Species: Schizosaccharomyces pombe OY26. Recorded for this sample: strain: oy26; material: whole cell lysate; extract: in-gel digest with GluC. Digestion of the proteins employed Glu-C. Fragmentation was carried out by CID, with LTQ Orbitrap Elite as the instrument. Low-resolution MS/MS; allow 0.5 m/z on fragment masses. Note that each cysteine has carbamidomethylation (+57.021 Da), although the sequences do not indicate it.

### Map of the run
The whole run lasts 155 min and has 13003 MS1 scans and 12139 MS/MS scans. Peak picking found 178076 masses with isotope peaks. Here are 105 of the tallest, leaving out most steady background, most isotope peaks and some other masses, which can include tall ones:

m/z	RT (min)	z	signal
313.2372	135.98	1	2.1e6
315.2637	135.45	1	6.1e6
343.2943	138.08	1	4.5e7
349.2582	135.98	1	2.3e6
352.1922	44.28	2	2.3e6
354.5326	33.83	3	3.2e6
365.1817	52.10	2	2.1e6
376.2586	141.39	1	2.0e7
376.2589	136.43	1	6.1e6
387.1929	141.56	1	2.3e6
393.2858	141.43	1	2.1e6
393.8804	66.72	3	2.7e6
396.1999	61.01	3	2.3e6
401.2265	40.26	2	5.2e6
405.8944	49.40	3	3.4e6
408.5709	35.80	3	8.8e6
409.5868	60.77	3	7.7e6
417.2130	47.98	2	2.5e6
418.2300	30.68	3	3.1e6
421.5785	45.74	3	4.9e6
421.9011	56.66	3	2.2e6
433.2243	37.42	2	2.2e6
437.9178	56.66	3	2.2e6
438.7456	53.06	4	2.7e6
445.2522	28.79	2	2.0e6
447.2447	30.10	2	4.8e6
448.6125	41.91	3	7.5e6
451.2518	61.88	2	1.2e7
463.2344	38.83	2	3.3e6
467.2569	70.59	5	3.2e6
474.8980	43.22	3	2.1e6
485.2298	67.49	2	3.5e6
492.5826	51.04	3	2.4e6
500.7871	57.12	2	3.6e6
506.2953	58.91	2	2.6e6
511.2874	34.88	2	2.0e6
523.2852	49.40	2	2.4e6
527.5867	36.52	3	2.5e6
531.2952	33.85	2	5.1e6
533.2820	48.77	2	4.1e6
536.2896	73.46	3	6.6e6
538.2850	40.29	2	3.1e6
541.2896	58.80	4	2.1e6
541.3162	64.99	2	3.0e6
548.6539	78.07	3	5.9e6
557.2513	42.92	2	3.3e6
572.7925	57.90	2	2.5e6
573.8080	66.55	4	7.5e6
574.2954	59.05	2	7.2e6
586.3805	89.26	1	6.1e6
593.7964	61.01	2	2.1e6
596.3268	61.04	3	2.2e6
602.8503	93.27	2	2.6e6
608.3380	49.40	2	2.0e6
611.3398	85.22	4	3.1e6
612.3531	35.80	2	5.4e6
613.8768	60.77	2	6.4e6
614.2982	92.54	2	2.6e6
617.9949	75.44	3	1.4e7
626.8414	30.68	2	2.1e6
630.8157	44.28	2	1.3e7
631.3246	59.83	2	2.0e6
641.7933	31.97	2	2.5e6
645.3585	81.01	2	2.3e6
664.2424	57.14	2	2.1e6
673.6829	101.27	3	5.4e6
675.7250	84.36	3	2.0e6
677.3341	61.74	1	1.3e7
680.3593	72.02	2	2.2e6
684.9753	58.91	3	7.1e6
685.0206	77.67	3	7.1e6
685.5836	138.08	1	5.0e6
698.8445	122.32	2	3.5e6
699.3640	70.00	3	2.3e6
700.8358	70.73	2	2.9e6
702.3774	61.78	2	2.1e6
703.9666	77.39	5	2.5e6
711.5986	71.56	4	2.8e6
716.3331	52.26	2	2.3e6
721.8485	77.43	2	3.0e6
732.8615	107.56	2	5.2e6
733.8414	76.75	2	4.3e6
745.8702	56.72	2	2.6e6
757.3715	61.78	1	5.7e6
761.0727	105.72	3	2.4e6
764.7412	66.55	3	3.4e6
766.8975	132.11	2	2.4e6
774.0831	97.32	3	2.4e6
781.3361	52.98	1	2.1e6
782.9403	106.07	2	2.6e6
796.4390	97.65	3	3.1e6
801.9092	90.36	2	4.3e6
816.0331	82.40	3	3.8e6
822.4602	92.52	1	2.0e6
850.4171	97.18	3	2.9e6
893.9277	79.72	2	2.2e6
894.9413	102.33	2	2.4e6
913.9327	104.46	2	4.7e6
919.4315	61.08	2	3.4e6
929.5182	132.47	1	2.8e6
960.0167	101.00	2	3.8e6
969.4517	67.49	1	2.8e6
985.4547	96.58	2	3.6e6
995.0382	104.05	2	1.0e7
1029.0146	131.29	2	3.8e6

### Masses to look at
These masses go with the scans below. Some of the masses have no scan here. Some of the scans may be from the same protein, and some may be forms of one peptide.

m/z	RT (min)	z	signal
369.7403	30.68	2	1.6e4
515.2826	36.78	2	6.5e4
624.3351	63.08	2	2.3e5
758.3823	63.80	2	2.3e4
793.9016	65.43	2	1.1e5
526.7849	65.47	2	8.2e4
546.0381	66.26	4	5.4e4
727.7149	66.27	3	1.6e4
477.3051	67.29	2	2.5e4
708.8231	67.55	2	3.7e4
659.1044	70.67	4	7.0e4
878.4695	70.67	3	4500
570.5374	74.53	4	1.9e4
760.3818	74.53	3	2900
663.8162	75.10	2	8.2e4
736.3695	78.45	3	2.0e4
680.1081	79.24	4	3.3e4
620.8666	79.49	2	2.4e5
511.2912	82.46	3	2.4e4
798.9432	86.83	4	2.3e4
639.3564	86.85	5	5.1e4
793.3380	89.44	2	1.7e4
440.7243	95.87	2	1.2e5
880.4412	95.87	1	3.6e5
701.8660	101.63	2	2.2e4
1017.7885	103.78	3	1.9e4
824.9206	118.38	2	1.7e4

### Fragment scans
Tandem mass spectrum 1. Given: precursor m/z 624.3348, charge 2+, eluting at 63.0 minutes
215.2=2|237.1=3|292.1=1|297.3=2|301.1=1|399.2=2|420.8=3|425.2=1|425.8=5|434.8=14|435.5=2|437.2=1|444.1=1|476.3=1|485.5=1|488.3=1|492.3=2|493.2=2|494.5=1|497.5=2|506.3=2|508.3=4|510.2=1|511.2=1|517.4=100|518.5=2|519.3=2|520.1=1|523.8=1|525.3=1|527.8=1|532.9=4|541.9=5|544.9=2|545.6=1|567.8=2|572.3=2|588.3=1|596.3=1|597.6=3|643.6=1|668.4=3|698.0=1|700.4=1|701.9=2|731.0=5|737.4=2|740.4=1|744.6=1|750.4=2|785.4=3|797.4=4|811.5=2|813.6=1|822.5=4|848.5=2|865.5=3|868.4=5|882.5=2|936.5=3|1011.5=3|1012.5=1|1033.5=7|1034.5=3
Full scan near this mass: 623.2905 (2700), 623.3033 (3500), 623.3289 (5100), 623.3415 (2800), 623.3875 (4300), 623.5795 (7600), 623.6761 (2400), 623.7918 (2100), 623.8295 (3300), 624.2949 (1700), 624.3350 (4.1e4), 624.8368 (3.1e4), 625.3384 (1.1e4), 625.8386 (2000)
Fragment ions: y2 +AF (237.1), y5 +AAE (508.3), y7 +KT (737.4), y9 +AQ (936.5), y10 +P (1033.5), y10^2 (517.4), y11^2 +T (567.8), b10 (1011.5), b11^2 +A (541.9), b10 13C (1012.5), y10 13C (1034.5)
Putative IDs:
1. LTPAQKTAAEAF (prob. 99%)
From: Protein psi1 (psi1, Q09912)

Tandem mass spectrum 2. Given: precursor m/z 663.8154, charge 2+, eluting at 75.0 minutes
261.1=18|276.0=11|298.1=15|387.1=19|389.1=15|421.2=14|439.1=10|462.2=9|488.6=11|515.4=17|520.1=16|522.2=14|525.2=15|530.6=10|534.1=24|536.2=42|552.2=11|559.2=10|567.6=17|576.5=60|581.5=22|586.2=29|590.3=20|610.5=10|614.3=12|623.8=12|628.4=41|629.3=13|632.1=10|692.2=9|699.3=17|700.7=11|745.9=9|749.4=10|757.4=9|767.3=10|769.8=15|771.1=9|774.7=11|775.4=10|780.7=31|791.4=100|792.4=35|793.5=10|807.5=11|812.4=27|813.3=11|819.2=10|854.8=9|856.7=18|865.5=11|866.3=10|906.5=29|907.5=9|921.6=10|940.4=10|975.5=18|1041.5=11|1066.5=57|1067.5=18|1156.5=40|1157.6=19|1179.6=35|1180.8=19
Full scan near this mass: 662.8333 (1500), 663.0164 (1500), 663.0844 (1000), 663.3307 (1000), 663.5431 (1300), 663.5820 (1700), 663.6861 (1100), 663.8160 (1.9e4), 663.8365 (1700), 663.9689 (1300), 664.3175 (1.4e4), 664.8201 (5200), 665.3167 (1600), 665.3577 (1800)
Fragment ions: y2 +LE (261.1), y3 +C (421.2), y4 +D (536.2), y5 +Y (699.3), y6 +L (812.4), y7 +K (940.4), y8 +T (1041.5), y9 +D (1156.5), y10^2 +A (614.3), b4 (387.1), b5 +K (515.4), b6 +L (628.4), b7 +Y (791.4), b8 +D (906.5), b9 +C (1066.5), b10 +L (1179.6), b6-18 (610.5), b6 13C (629.3), b7 13C (792.4), y6 13C (813.3), b8 13C (907.5), b9 13C (1067.5), y9 13C (1157.6)
Putative IDs:
1. VADTKLYDCLE (prob. 99%)
From: Protein psi1 (psi1, Q09912)

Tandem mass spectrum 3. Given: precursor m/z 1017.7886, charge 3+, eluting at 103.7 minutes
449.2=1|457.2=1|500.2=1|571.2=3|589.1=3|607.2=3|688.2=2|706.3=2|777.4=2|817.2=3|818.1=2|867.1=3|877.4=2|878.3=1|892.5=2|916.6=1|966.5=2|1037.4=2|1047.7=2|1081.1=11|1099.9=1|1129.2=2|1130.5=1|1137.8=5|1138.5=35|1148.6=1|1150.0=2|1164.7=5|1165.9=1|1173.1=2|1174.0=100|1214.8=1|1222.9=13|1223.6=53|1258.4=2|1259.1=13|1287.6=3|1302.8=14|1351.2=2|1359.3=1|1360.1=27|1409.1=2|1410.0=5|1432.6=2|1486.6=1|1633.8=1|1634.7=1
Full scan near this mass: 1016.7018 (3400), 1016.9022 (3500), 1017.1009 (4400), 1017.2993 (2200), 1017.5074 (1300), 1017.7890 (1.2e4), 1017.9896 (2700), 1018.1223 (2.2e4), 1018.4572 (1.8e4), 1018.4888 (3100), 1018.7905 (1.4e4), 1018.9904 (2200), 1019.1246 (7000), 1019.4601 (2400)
Fragment ions: y7 (877.4), y8 +C (1037.4), y10 +SY (1287.6), y13^2 +FAK (817.2), y14^2 +V (867.1), y20^2 (1174.0), y21^2 +V (1222.9), y22^2 +A (1258.4), b6 (607.2), b7 +V (706.3), y20-18^2 (1164.7), b7-18 (688.2), y7 13C (878.3)
Putative IDs:
1. SFVDSAVADNDVVVFAKSYCPYCHATE (prob. 99%)
From: Glutaredoxin-1 (grx1, O36032)

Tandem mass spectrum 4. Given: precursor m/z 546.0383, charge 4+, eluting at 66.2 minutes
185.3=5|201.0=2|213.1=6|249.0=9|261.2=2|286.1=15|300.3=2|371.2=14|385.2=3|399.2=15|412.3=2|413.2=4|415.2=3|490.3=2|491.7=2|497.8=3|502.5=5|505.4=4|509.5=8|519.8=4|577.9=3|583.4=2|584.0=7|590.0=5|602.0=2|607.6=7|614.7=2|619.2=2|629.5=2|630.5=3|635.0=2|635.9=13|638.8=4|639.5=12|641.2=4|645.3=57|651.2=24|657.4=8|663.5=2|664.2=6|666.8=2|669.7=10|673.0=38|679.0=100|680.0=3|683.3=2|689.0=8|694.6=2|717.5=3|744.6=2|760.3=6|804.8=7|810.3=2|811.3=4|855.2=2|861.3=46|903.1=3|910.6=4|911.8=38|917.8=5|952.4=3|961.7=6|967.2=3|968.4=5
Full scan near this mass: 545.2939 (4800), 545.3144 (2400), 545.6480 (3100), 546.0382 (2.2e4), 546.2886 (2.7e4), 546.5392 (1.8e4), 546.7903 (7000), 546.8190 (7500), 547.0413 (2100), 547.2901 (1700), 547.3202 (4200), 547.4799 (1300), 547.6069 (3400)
Fragment ions: y2 +TE (249.0), b2 +VL (213.1), b3 +S (300.3), b4 +D (415.2), b8 (952.4), b11^2 +KLY (679.0), b15^2 (910.6), b16^2 +I (967.2), b16^3 (645.3), y16-18^3 (651.2), y17-18^3 or y17-17^3 (689.0)
Putative IDs:
1. VLSDPQRRKLYDQYGITE (prob. 99%)
From: Protein psi1 (psi1, Q09912)

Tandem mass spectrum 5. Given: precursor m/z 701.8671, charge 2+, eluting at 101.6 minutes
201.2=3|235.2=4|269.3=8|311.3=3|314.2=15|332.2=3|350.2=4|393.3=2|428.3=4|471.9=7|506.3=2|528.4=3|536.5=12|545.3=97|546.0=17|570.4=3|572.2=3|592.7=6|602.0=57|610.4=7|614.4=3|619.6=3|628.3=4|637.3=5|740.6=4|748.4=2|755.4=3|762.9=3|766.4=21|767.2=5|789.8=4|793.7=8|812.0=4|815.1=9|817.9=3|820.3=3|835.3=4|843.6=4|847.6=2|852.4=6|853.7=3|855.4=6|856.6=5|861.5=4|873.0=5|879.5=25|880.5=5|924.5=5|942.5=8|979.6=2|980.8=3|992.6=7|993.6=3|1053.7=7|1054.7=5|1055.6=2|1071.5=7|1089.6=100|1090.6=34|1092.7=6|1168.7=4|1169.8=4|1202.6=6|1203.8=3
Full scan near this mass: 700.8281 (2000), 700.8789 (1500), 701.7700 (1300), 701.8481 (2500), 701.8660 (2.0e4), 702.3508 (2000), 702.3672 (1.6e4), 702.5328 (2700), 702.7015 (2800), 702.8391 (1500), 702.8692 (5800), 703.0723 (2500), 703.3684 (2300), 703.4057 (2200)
Fragment ions: y2 +SE (235.2), y3 +D (350.2), y5 +ME (610.4), y6 +R (766.4), y7 +I (879.5), y8 +I (992.6), y9 +P (1089.6), y9^2 (545.3), y10 +L (1202.6), y10^2 (602.0), b2 +SL (201.2), b3 +L (314.2), b7 (793.7), b8 +M (924.5), b9 +E (1053.7), b10 +D (1168.7), y3-18 (332.2), y6-18 (748.4), y7-18 (861.5), y9-18 (1071.5), y9-18^2 (536.5), b4-18 (393.3), y6 13C (767.2), y7 13C (880.5), y8 13C (993.6), b9 13C (1054.7), y9 13C (1090.6)
Putative IDs:
1. SLLPIIRMEDSE (prob. 99%)
From: General negative regulator of transcription subunit 2 (not2, P87240)

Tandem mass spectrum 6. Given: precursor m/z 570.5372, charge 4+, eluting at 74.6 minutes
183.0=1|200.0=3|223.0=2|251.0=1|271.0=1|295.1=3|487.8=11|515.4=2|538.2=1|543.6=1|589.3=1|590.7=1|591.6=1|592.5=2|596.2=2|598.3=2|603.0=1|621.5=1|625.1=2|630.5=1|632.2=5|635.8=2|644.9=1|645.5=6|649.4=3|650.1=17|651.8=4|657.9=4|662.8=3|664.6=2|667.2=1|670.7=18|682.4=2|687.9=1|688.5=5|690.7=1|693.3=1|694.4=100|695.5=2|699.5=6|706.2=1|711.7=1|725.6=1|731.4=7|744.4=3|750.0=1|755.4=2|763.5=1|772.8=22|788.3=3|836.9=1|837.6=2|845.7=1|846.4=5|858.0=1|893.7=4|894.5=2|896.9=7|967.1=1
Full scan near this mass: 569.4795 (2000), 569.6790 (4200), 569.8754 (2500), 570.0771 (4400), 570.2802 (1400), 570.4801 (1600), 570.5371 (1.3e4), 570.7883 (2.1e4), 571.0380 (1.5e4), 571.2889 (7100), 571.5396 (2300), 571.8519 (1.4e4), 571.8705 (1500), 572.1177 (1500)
Fragment ions: y14^2 (772.8), y19^3 (694.4), b2 +AQ (200.0), b5 +AGC (487.8), b13^2 or y18^3 (670.7)
Putative IDs:
1. AQAGCTFGYTKGPGKPIHLFE (prob. 99%)
From: Inosine triphosphate pyrophosphatase (SPCC830.10, Q9UU89)

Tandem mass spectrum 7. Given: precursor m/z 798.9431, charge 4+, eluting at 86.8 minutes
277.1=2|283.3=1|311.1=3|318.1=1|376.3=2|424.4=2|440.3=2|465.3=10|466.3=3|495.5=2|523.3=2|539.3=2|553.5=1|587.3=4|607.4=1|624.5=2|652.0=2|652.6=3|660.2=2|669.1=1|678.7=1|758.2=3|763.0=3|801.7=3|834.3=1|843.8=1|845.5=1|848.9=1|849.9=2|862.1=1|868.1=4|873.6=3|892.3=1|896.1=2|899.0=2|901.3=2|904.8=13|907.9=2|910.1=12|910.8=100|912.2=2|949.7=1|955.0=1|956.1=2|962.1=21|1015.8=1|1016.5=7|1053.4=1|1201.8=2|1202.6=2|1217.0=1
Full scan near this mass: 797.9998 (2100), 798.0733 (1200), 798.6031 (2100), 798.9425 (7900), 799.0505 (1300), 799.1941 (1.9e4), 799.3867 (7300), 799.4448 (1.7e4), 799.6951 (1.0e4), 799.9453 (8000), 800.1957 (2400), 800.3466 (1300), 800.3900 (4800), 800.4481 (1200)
Fragment ions: y2 +YE (311.1), y4 +PG (465.3), y17^2 (910.1), b23^3 (801.7), b26-17^3 or y8 (904.8), y4 13C (466.3)
Putative IDs:
1. ALLGFSKQISTIDGKKLKVSSSLPTQPGYE (prob. 90%)
From: Protein psi1 (psi1, Q09912)

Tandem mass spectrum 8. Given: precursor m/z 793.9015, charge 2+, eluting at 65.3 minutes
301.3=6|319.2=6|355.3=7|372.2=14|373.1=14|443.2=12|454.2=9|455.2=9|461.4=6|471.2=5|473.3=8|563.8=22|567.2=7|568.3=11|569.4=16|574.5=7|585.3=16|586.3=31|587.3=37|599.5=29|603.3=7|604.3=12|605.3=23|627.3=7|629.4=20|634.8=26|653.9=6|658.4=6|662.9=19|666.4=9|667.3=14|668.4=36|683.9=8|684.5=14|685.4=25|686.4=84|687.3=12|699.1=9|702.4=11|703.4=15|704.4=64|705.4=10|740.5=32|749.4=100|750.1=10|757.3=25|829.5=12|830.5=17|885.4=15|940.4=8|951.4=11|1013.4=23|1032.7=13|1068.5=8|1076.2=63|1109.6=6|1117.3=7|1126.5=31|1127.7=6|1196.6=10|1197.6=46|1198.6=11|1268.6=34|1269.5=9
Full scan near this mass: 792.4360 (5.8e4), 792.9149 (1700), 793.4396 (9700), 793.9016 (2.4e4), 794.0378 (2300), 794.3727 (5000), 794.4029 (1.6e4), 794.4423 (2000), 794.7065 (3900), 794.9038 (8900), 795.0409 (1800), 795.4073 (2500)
Fragment ions: y3 +QTA (319.2), y6 +LAA (574.5), y7 +Q (702.4), y8 +Q (830.5), b6 (757.3), b7 +Q (885.4), b8 +Q (1013.4), b9 +L (1126.5), b10 +A (1197.6), b11 +A (1268.6), y3-18 (301.3), y4-18 (372.2), y5-18 (443.2), y9-18 (940.4), y10-18 (1068.5), y11-18 (1196.6), b3-18 (355.3), b9-17 (1109.6), a4 (473.3), b9 13C (1127.7), b10 13C (1198.6), b11 13C (1269.5)
Putative IDs:
1. MIQQQQQQLAAQTA (prob. 99%)
From: Probable mitochondrial import receptor subunit tom40 (tom40, O13656)

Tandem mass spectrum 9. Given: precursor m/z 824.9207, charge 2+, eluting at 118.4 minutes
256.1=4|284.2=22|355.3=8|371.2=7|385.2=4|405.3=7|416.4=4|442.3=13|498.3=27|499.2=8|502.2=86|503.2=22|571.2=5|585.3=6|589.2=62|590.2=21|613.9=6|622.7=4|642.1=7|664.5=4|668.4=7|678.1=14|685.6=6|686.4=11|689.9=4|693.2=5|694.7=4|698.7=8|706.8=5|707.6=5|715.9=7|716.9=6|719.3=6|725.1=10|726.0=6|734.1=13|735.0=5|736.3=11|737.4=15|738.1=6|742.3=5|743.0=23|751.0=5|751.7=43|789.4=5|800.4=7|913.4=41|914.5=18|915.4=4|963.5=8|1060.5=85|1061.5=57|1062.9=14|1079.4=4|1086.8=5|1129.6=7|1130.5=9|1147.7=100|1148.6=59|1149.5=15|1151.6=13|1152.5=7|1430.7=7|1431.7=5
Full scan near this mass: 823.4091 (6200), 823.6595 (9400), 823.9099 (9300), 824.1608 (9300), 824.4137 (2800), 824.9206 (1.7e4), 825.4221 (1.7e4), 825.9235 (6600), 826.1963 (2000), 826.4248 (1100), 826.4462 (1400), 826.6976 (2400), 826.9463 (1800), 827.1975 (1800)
Fragment ions: y3 +WAE (405.3), y4 +P (502.2), y5 +S (589.2), y6 +F (736.3), y8 +NL (963.5), y10 +ST (1151.6), b3 +DRL (385.2), b4 +I (498.3), b5 +S (585.3), b6 +T (686.4), b7 +N (800.4), b8 +L (913.4), b9 +F (1060.5), b10 +S (1147.7), b12 +PW (1430.7), b12^2 (715.9), b13^2 +A (751.7), y5-18 (571.2), y6-17 (719.3), b6-18 (668.4), b10-18 (1129.6), b10-17 (1130.5), b4 13C (499.2), y4 13C (503.2), y5 13C (590.2), b8 13C (914.5), b9 13C (1061.5), b10 13C (1148.6), y10 13C (1152.5), b12 13C (1431.7)
Putative IDs:
1. DRLISTNLFSPWAE (prob. 99%)
From: General negative regulator of transcription subunit 2 (not2, P87240)

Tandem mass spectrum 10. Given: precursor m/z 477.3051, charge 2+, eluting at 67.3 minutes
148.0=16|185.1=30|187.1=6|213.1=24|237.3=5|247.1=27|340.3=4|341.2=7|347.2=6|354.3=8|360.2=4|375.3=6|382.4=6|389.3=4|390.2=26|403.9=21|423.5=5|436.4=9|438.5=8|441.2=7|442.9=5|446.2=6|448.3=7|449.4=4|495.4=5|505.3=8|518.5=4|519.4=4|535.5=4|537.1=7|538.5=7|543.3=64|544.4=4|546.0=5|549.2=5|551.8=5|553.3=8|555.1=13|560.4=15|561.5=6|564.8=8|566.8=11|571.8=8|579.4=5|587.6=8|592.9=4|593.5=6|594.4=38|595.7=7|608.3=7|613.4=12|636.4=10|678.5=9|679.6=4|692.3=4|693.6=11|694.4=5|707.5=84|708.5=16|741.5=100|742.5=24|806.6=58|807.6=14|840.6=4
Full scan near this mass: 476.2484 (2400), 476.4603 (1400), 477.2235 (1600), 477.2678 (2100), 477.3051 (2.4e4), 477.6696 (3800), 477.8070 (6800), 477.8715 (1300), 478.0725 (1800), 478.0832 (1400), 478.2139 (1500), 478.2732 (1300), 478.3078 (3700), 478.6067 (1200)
Fragment ions: y1 +E (148.0), y2 +V (247.1), y3 +L (360.2), y6 +GPV (613.4), y7 +K (741.5), y8 +V (840.6), b2 +IV (213.1), b5 +KGP (495.4), b6 +V (594.4), b7 +L (707.5), b8 +V (806.6), b8^2 (403.9), a2 (185.1), b7 13C (708.5), y7 13C (742.5), b8 13C (807.6)
Putative IDs:
1. IVKGPVLVE (prob. 99%)
From: Inosine triphosphate pyrophosphatase (SPCC830.10, Q9UU89)

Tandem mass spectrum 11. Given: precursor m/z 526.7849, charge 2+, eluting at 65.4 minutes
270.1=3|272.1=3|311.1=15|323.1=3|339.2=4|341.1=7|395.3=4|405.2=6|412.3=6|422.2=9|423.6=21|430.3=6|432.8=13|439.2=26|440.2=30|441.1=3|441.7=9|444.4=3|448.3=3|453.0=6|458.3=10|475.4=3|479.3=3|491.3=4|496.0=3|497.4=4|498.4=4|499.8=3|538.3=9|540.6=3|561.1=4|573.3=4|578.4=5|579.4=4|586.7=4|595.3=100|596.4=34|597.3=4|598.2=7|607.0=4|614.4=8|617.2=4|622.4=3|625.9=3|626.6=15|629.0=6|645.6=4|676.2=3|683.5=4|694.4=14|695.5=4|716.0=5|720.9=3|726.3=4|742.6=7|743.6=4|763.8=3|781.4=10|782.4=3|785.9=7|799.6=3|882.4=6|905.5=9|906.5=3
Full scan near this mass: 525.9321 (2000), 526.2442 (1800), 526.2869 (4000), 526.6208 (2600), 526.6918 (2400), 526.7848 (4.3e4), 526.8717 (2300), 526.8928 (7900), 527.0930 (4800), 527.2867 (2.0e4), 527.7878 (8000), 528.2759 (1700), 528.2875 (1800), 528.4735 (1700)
Fragment ions: y2 +YE (311.1), y3 +K (439.2), y4 +V (538.3), y5 +G (595.3), y6 +V (694.4), y7 +S (781.4), y8 +T (882.4), y8^2 (441.7), b3 +GLT (272.1), b5 +SV (458.3), b7 +GV (614.4), b9 +KY (905.5), y3-17 (422.2), y8-18^2 (432.8), b4-18 (341.1), b5-18 (440.2), b6-18 (497.4), b5-18 13C (441.1), y5 13C (596.4), y6 13C (695.5), y7 13C (782.4), b9 13C (906.5)
Putative IDs:
1. GLTSVGVKYE (prob. 99%)
From: Probable mitochondrial import receptor subunit tom40 (tom40, O13656)

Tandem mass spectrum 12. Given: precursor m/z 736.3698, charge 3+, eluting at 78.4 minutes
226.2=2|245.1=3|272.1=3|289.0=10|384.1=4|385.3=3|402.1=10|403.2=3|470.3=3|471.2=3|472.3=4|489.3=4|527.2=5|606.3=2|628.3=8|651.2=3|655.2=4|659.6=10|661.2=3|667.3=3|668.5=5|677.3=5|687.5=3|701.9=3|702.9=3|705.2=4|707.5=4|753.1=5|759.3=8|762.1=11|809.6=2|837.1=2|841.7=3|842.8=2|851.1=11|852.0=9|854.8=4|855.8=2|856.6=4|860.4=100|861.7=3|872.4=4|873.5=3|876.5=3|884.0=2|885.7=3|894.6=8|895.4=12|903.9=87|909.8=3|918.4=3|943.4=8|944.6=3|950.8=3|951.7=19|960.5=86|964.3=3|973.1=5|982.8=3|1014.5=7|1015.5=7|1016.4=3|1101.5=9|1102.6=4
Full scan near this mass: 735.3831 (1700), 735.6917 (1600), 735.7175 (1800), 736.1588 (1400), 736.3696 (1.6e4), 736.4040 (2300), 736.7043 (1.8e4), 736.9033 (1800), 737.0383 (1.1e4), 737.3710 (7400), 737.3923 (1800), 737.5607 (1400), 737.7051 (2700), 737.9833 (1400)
Fragment ions: y2 +PE (245.1), y4 +PK (470.3), y5 +G (527.2), y6 +T (628.3), y7 +M (759.3), y8 +L (872.4), y9 +A (943.4), y10 +A (1014.5), y11 +S (1101.5), y15^2 (762.1), y18^2 +SPV (903.9), y19^2 +L (960.5), b2 +CQ (289.0), b3 +L (402.1), y17-18^2 (851.1), y19-17^2 (951.7), b4-18 (471.2), b6-18 (667.3), b13-18^2 or b13-17^2 (659.6), y17^2 or b17-18^2 (860.4), b3 13C (403.2), y9 13C (944.6), y11 13C (1102.6)
Putative IDs:
1. CQLSPVGLNHSAALMTGPKPE (prob. 99%)
From: Probable mitochondrial import receptor subunit tom40 (tom40, O13656)

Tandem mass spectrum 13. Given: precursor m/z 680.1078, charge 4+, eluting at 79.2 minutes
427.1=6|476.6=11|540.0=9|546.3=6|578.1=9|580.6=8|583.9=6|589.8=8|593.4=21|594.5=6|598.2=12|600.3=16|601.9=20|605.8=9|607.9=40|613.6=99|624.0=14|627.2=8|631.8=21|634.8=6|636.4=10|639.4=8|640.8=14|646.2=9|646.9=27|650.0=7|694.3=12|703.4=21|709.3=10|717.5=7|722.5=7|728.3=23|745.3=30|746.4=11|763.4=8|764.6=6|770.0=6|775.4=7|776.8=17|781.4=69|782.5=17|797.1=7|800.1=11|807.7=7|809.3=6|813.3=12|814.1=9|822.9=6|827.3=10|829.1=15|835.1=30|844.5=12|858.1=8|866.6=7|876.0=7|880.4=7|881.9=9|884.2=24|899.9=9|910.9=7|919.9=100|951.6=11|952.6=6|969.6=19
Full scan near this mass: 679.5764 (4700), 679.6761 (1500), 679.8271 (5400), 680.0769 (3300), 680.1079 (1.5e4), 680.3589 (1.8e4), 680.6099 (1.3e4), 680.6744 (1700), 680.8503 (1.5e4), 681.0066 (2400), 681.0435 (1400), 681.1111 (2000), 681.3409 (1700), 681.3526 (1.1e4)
Fragment ions: no ion series assigned
Putative IDs: none found

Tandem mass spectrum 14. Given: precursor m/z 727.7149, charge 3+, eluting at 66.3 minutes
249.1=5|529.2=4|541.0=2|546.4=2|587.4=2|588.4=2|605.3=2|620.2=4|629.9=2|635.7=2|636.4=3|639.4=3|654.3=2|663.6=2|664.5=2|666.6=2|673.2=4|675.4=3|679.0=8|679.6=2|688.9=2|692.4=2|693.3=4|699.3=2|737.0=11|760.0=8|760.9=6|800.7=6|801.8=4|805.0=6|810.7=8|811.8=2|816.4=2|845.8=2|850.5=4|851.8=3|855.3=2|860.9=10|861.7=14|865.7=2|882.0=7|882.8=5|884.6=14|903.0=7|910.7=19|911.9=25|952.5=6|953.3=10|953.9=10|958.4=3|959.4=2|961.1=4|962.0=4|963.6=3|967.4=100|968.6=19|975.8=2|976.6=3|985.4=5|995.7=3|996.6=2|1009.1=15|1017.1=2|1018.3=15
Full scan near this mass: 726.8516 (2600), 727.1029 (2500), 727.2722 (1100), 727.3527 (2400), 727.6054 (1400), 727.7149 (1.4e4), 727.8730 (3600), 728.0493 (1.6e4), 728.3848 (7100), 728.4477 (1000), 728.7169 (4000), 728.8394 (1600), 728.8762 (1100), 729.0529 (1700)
The same neutral mass as scan 4, at another charge and at about the same time. Recurring here: scan 4's b8, b15^2, b16^2 and y2.
Fragment ions: y2 +TE (249.1), b8 (952.5), b14^2 (882.0), b15^2 +G (910.7), b16^2 +I (967.4), y6-18 (692.4), b11^2 or b17^3 (679.0)
Putative IDs:
1. VLSDPQRRKLYDQYGITE (prob. 99%)
From: Protein psi1 (psi1, Q09912)

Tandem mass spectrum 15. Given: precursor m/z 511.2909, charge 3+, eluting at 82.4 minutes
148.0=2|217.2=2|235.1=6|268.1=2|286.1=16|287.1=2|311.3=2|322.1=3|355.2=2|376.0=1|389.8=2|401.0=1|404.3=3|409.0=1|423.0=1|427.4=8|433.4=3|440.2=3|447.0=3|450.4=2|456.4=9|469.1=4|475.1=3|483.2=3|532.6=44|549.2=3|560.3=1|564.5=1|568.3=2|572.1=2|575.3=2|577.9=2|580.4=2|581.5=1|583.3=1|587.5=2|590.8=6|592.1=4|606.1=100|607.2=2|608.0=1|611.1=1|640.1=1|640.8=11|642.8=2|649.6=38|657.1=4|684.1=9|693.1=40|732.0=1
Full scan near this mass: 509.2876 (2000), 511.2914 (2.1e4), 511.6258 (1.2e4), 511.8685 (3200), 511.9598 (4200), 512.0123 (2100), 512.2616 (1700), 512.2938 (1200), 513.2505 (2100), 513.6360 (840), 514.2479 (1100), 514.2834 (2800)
Fragment ions: y2 +SE (235.1), y3 +S (322.1), y4 +F (469.1), b7^2 (389.8), b8^2 +T (440.2), b10^2 +LA (532.6), b11^2 +F (606.1), b12^2 +S (649.6), b13^2 +S (693.1), b13-18^2 (684.1), b13-18^3 (456.4), b12-17^2 or b12-18^2 (640.8)
Putative IDs:
1. RRLAPAITLAFSSE (prob. 90%)
From: Probable mitochondrial import receptor subunit tom40 (tom40, O13656)

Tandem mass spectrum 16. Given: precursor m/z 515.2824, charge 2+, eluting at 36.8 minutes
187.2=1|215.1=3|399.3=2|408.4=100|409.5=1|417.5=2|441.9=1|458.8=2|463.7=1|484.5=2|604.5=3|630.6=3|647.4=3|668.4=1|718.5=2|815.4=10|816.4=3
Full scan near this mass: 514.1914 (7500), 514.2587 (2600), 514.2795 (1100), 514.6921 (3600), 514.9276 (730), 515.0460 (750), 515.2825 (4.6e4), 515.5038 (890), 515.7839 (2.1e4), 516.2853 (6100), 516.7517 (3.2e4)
Compared with scan 1, the neutral mass is about 218.10 Da lighter. Moved by the same mass, divided by the ion's charge: that scan's y9 to 718.5 (y7 here), y10 to 815.4 (y8 here), y10^2 to 408.4 (y8^2 here).
Fragment ions: y6 (647.4), y7 +A (718.5), y8 +P (815.4), y8^2 (408.4), b2 +LT (215.1), y6-17 (630.6), a2 (187.2), y8 13C (816.4)
Putative IDs:
1. LTPAQKTAAE (prob. 99%)
From: Protein psi1 (psi1, Q09912)

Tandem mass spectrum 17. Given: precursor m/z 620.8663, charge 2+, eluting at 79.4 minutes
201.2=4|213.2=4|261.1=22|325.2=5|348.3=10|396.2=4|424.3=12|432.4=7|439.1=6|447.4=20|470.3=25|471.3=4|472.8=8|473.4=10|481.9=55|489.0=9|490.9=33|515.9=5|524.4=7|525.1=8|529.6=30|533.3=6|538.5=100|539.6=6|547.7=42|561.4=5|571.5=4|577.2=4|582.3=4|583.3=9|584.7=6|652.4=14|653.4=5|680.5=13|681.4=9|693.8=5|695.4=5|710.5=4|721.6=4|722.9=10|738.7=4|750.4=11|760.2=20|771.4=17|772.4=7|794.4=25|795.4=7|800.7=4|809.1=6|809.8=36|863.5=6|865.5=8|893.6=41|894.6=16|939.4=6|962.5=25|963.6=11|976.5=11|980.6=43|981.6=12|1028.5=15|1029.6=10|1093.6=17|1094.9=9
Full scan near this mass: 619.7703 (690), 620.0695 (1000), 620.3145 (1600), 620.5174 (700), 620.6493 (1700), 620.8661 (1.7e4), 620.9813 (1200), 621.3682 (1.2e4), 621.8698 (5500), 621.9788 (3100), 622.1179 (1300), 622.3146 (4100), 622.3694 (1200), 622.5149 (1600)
Fragment ions: y2 +LE (261.1), y3 +S (348.3), y5 +NV (561.4), y7 +PL (771.4), y9 +TR (1028.5), y10^2 +I (571.5), b2 +VI (213.2), b4 +TR (470.3), b6 +PL (680.5), b7 +N (794.4), b8 +V (893.6), b9 +S (980.6), b9^2 (490.9), b10 +L (1093.6), b9-18 (962.5), b10-18^2 (538.5), a6 (652.4), a8 (865.5), b8^2 or y4 (447.4), b4 13C (471.3), y7 13C (772.4), b7 13C (795.4), b8 13C (894.6), b9 13C (981.6), y9 13C (1029.6)
Putative IDs:
1. VITRPLNVSLE (prob. 99%)
From: Protein psi1 (psi1, Q09912)

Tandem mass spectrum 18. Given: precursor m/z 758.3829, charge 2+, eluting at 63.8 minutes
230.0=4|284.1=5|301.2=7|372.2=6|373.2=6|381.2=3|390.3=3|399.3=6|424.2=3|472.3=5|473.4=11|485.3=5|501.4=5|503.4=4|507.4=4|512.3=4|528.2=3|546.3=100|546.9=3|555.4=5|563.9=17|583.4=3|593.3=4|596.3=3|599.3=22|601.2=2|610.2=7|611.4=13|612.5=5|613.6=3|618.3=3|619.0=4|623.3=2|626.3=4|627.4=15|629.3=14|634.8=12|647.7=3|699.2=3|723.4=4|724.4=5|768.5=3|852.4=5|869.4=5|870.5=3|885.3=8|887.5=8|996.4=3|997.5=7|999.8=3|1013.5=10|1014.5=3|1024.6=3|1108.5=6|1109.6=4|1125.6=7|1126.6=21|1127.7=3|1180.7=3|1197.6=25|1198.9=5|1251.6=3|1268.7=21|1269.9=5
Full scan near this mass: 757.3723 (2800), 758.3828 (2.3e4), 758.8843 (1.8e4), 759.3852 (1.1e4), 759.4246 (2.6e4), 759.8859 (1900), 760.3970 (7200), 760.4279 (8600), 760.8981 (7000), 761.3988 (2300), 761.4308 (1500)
Against scan 8, this peptide measures about 71.04 Da lighter. Shared peaks include that scan's b7, b8, b9, b10 and b11. Moved by the same mass: that scan's y6 to 503.4 (y5 here).
Fragment ions: y4 (390.3), y5 +L (503.4), y8 +QQQ (887.5), b4 (501.4), b5 +Q (629.3), b7 +QQ (885.3), b8 +Q (1013.5), b9 +L (1126.6), b10 +A (1197.6), b11 +A (1268.7), y3-18 (301.2), y4-18 (372.2), y5-18 (485.3), y8-18 (869.4), y9-18 (997.5), y10-18 (1125.6), b5-18 (611.4), b8-17 (996.4), b9-18 (1108.5), b10-17 (1180.7), b11-17 (1251.6), b5-18 13C (612.5), b8 13C (1014.5), b9 13C (1127.7), b11 13C (1269.9)
Putative IDs:
1. MIQQQQQQLAAQT (prob. 99%)
From: Probable mitochondrial import receptor subunit tom40 (tom40, O13656)

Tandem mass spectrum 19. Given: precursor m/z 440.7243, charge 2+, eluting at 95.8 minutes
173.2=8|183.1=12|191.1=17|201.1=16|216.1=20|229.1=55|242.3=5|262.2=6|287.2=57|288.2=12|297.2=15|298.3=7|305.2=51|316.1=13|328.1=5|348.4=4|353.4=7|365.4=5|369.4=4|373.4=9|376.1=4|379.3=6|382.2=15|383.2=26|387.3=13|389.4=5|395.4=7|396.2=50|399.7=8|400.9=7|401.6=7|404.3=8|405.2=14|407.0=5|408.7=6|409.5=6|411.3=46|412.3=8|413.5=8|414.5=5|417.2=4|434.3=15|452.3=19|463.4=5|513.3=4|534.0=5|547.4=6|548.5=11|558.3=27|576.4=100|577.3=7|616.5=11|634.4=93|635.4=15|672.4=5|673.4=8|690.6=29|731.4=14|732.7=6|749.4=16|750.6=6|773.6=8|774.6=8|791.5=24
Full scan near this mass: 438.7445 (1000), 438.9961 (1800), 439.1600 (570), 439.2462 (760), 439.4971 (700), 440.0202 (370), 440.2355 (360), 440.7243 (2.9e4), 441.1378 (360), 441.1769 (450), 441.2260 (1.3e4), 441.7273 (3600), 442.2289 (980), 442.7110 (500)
Fragment ions: y2 +TA (191.1), y3 +N (305.2), y4 +F (452.3), b2 +LD (229.1), b3 +S (316.1), b5 +LF (576.4), b7 +NT (791.5), y2-18 (173.2), y3-18 (287.2), y7-18 (749.4), b4-18 (411.3), b5-18 (558.3), b6-18 (672.4), b6-17 (673.4), a2 (201.1), b4-18 13C (412.3), b5 13C (577.3)
Putative IDs:
1. LDSLFNTA (prob. 99%)
From: Glutaredoxin-1 (grx1, O36032)

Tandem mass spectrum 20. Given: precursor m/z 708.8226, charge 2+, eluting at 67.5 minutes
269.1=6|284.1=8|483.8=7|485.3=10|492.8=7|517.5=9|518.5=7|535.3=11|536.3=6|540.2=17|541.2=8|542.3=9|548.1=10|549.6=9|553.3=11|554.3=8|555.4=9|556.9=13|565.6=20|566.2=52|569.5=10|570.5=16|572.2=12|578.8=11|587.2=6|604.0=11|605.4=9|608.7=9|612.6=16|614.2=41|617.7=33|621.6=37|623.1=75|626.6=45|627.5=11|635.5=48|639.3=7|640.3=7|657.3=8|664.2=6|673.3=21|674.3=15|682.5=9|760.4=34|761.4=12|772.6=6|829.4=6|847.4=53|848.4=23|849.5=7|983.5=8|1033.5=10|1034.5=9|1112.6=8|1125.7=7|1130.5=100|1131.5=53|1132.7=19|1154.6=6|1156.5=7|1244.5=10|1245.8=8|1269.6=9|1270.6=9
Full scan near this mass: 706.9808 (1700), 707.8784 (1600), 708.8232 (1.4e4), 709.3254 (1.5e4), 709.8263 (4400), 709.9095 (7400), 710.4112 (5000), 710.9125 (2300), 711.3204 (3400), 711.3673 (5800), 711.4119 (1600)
Fragment ions: y4 (485.3), y5 +S (572.2), y6 +T (673.3), y7 +S (760.4), y8 +S (847.4), y9 +W (1033.5), y9^2 (517.5), y10 +P (1130.5), y10^2 (566.2), y11 +N (1244.5), y11^2 (623.1), b6 (657.3), b10^2 (535.3), b11 +S (1156.5), b11^2 (578.8), b12 +L (1269.6), b12^2 (635.5), y8-18 (829.4), y10-18 (1112.6), y10-18^2 (556.9), b3-18 (269.1), b5-17 (553.3), b6-18 (639.3), a5 (542.3), y7 13C (761.4), y8 13C (848.4), y10 13C (1131.5), b12 13C (1270.6)
Putative IDs:
1. ATNPWSSTSHSLE (prob. 99%)
From: General negative regulator of transcription subunit 2 (not2, P87240)

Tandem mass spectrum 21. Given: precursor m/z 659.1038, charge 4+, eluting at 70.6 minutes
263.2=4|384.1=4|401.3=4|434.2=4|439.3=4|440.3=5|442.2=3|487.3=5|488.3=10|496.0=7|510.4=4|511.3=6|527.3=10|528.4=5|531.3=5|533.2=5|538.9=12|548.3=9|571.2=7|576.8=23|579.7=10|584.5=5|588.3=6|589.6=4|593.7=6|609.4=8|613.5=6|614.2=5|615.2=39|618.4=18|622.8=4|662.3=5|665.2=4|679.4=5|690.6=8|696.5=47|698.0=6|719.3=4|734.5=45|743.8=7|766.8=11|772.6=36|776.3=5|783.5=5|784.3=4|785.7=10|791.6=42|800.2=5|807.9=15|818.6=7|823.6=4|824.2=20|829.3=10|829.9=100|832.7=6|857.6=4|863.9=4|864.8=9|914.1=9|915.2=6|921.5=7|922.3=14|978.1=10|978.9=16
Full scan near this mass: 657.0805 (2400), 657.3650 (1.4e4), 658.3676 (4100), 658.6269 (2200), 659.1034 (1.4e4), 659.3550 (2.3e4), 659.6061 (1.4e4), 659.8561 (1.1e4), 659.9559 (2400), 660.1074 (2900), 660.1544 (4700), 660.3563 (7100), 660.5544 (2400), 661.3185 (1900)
Fragment ions: y2 +DE (263.2), y4 +NG (434.2), y6 +MN (679.4), b5 (527.3), b7 +KK (783.5), b14^2 (807.9), b14^3 (538.9), b16^3 +ID (615.2), b17^2 +L (978.1), b18^3 +M (696.5), b20^3 +NN (772.6), b21^3 +G (791.6), y5 or b10^2 (548.3), b19^3 or b13-18^2 (734.5), b22^3 or y22-18^3 (829.9), b5 13C (528.4)
Putative IDs:
1. KVIADKKIKAQVYQIDLMNNGDE (prob. 99%)
From: Glutaredoxin-1 (grx1, O36032)

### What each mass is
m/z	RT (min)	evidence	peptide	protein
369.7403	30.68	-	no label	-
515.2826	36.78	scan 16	LTPAQKTAAE	psi1
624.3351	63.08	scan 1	LTPAQKTAAEAF	psi1
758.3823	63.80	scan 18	MIQQQQQQLAAQT	tom40
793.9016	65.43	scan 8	MIQQQQQQLAAQTA	tom40
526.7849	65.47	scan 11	GLTSVGVKYE	tom40
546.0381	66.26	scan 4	VLSDPQRRKLYDQYGITE	psi1
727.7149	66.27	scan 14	VLSDPQRRKLYDQYGITE	psi1
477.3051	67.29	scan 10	IVKGPVLVE	SPCC830.10
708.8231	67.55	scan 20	ATNPWSSTSHSLE	not2
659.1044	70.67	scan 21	KVIADKKIKAQVYQIDLMNNGDE	grx1
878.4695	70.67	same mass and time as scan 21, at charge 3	KVIADKKIKAQVYQIDLMNNGDE	grx1
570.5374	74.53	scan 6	AQAGCTFGYTKGPGKPIHLFE	SPCC830.10
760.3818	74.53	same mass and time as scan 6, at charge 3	AQAGCTFGYTKGPGKPIHLFE	SPCC830.10
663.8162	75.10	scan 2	VADTKLYDCLE	psi1
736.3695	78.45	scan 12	CQLSPVGLNHSAALMTGPKPE	tom40
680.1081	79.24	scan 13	no label	-
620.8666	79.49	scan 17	VITRPLNVSLE	psi1
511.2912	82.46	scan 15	RRLAPAITLAFSSE	tom40
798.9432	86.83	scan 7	ALLGFSKQISTIDGKKLKVSSSLPTQPGYE	psi1
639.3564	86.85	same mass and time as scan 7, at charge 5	ALLGFSKQISTIDGKKLKVSSSLPTQPGYE	psi1
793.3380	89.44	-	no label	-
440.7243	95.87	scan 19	LDSLFNTA	grx1
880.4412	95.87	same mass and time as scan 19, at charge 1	LDSLFNTA	grx1
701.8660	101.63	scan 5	SLLPIIRMEDSE	not2
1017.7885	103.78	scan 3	SFVDSAVADNDVVVFAKSYCPYCHATE	grx1
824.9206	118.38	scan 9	DRLISTNLFSPWAE	not2

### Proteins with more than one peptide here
- Scans 1, 2, 4, 7, 14, 16 and 17: 6 peptides of Protein psi1 (psi1, Q09912). These scans cover residues 2-12, 54-71, 206-216, 307-336 and 368-379 of its 379 residues.
- Scans 3, 19 and 21: 3 peptides of Glutaredoxin-1 (grx1, O36032). These scans cover residues 6-55 and 94-101 of its 101 residues.
- Scans 5, 9 and 20: 3 peptides of General negative regulator of transcription subunit 2 (not2, P87240). These scans cover residues 32-44, 134-145 and 168-181 of its 306 residues.
- Scans 6 and 10: 2 peptides of Inosine triphosphate pyrophosphatase (SPCC830.10, Q9UU89). These scans cover residues 58-66 and 107-127 of its 188 residues.
- Scans 8, 11, 12, 15 and 18: 5 peptides of Probable mitochondrial import receptor subunit tom40 (tom40, O13656). These scans cover residues 242-272, 294-307 and 331-344 of its 344 residues.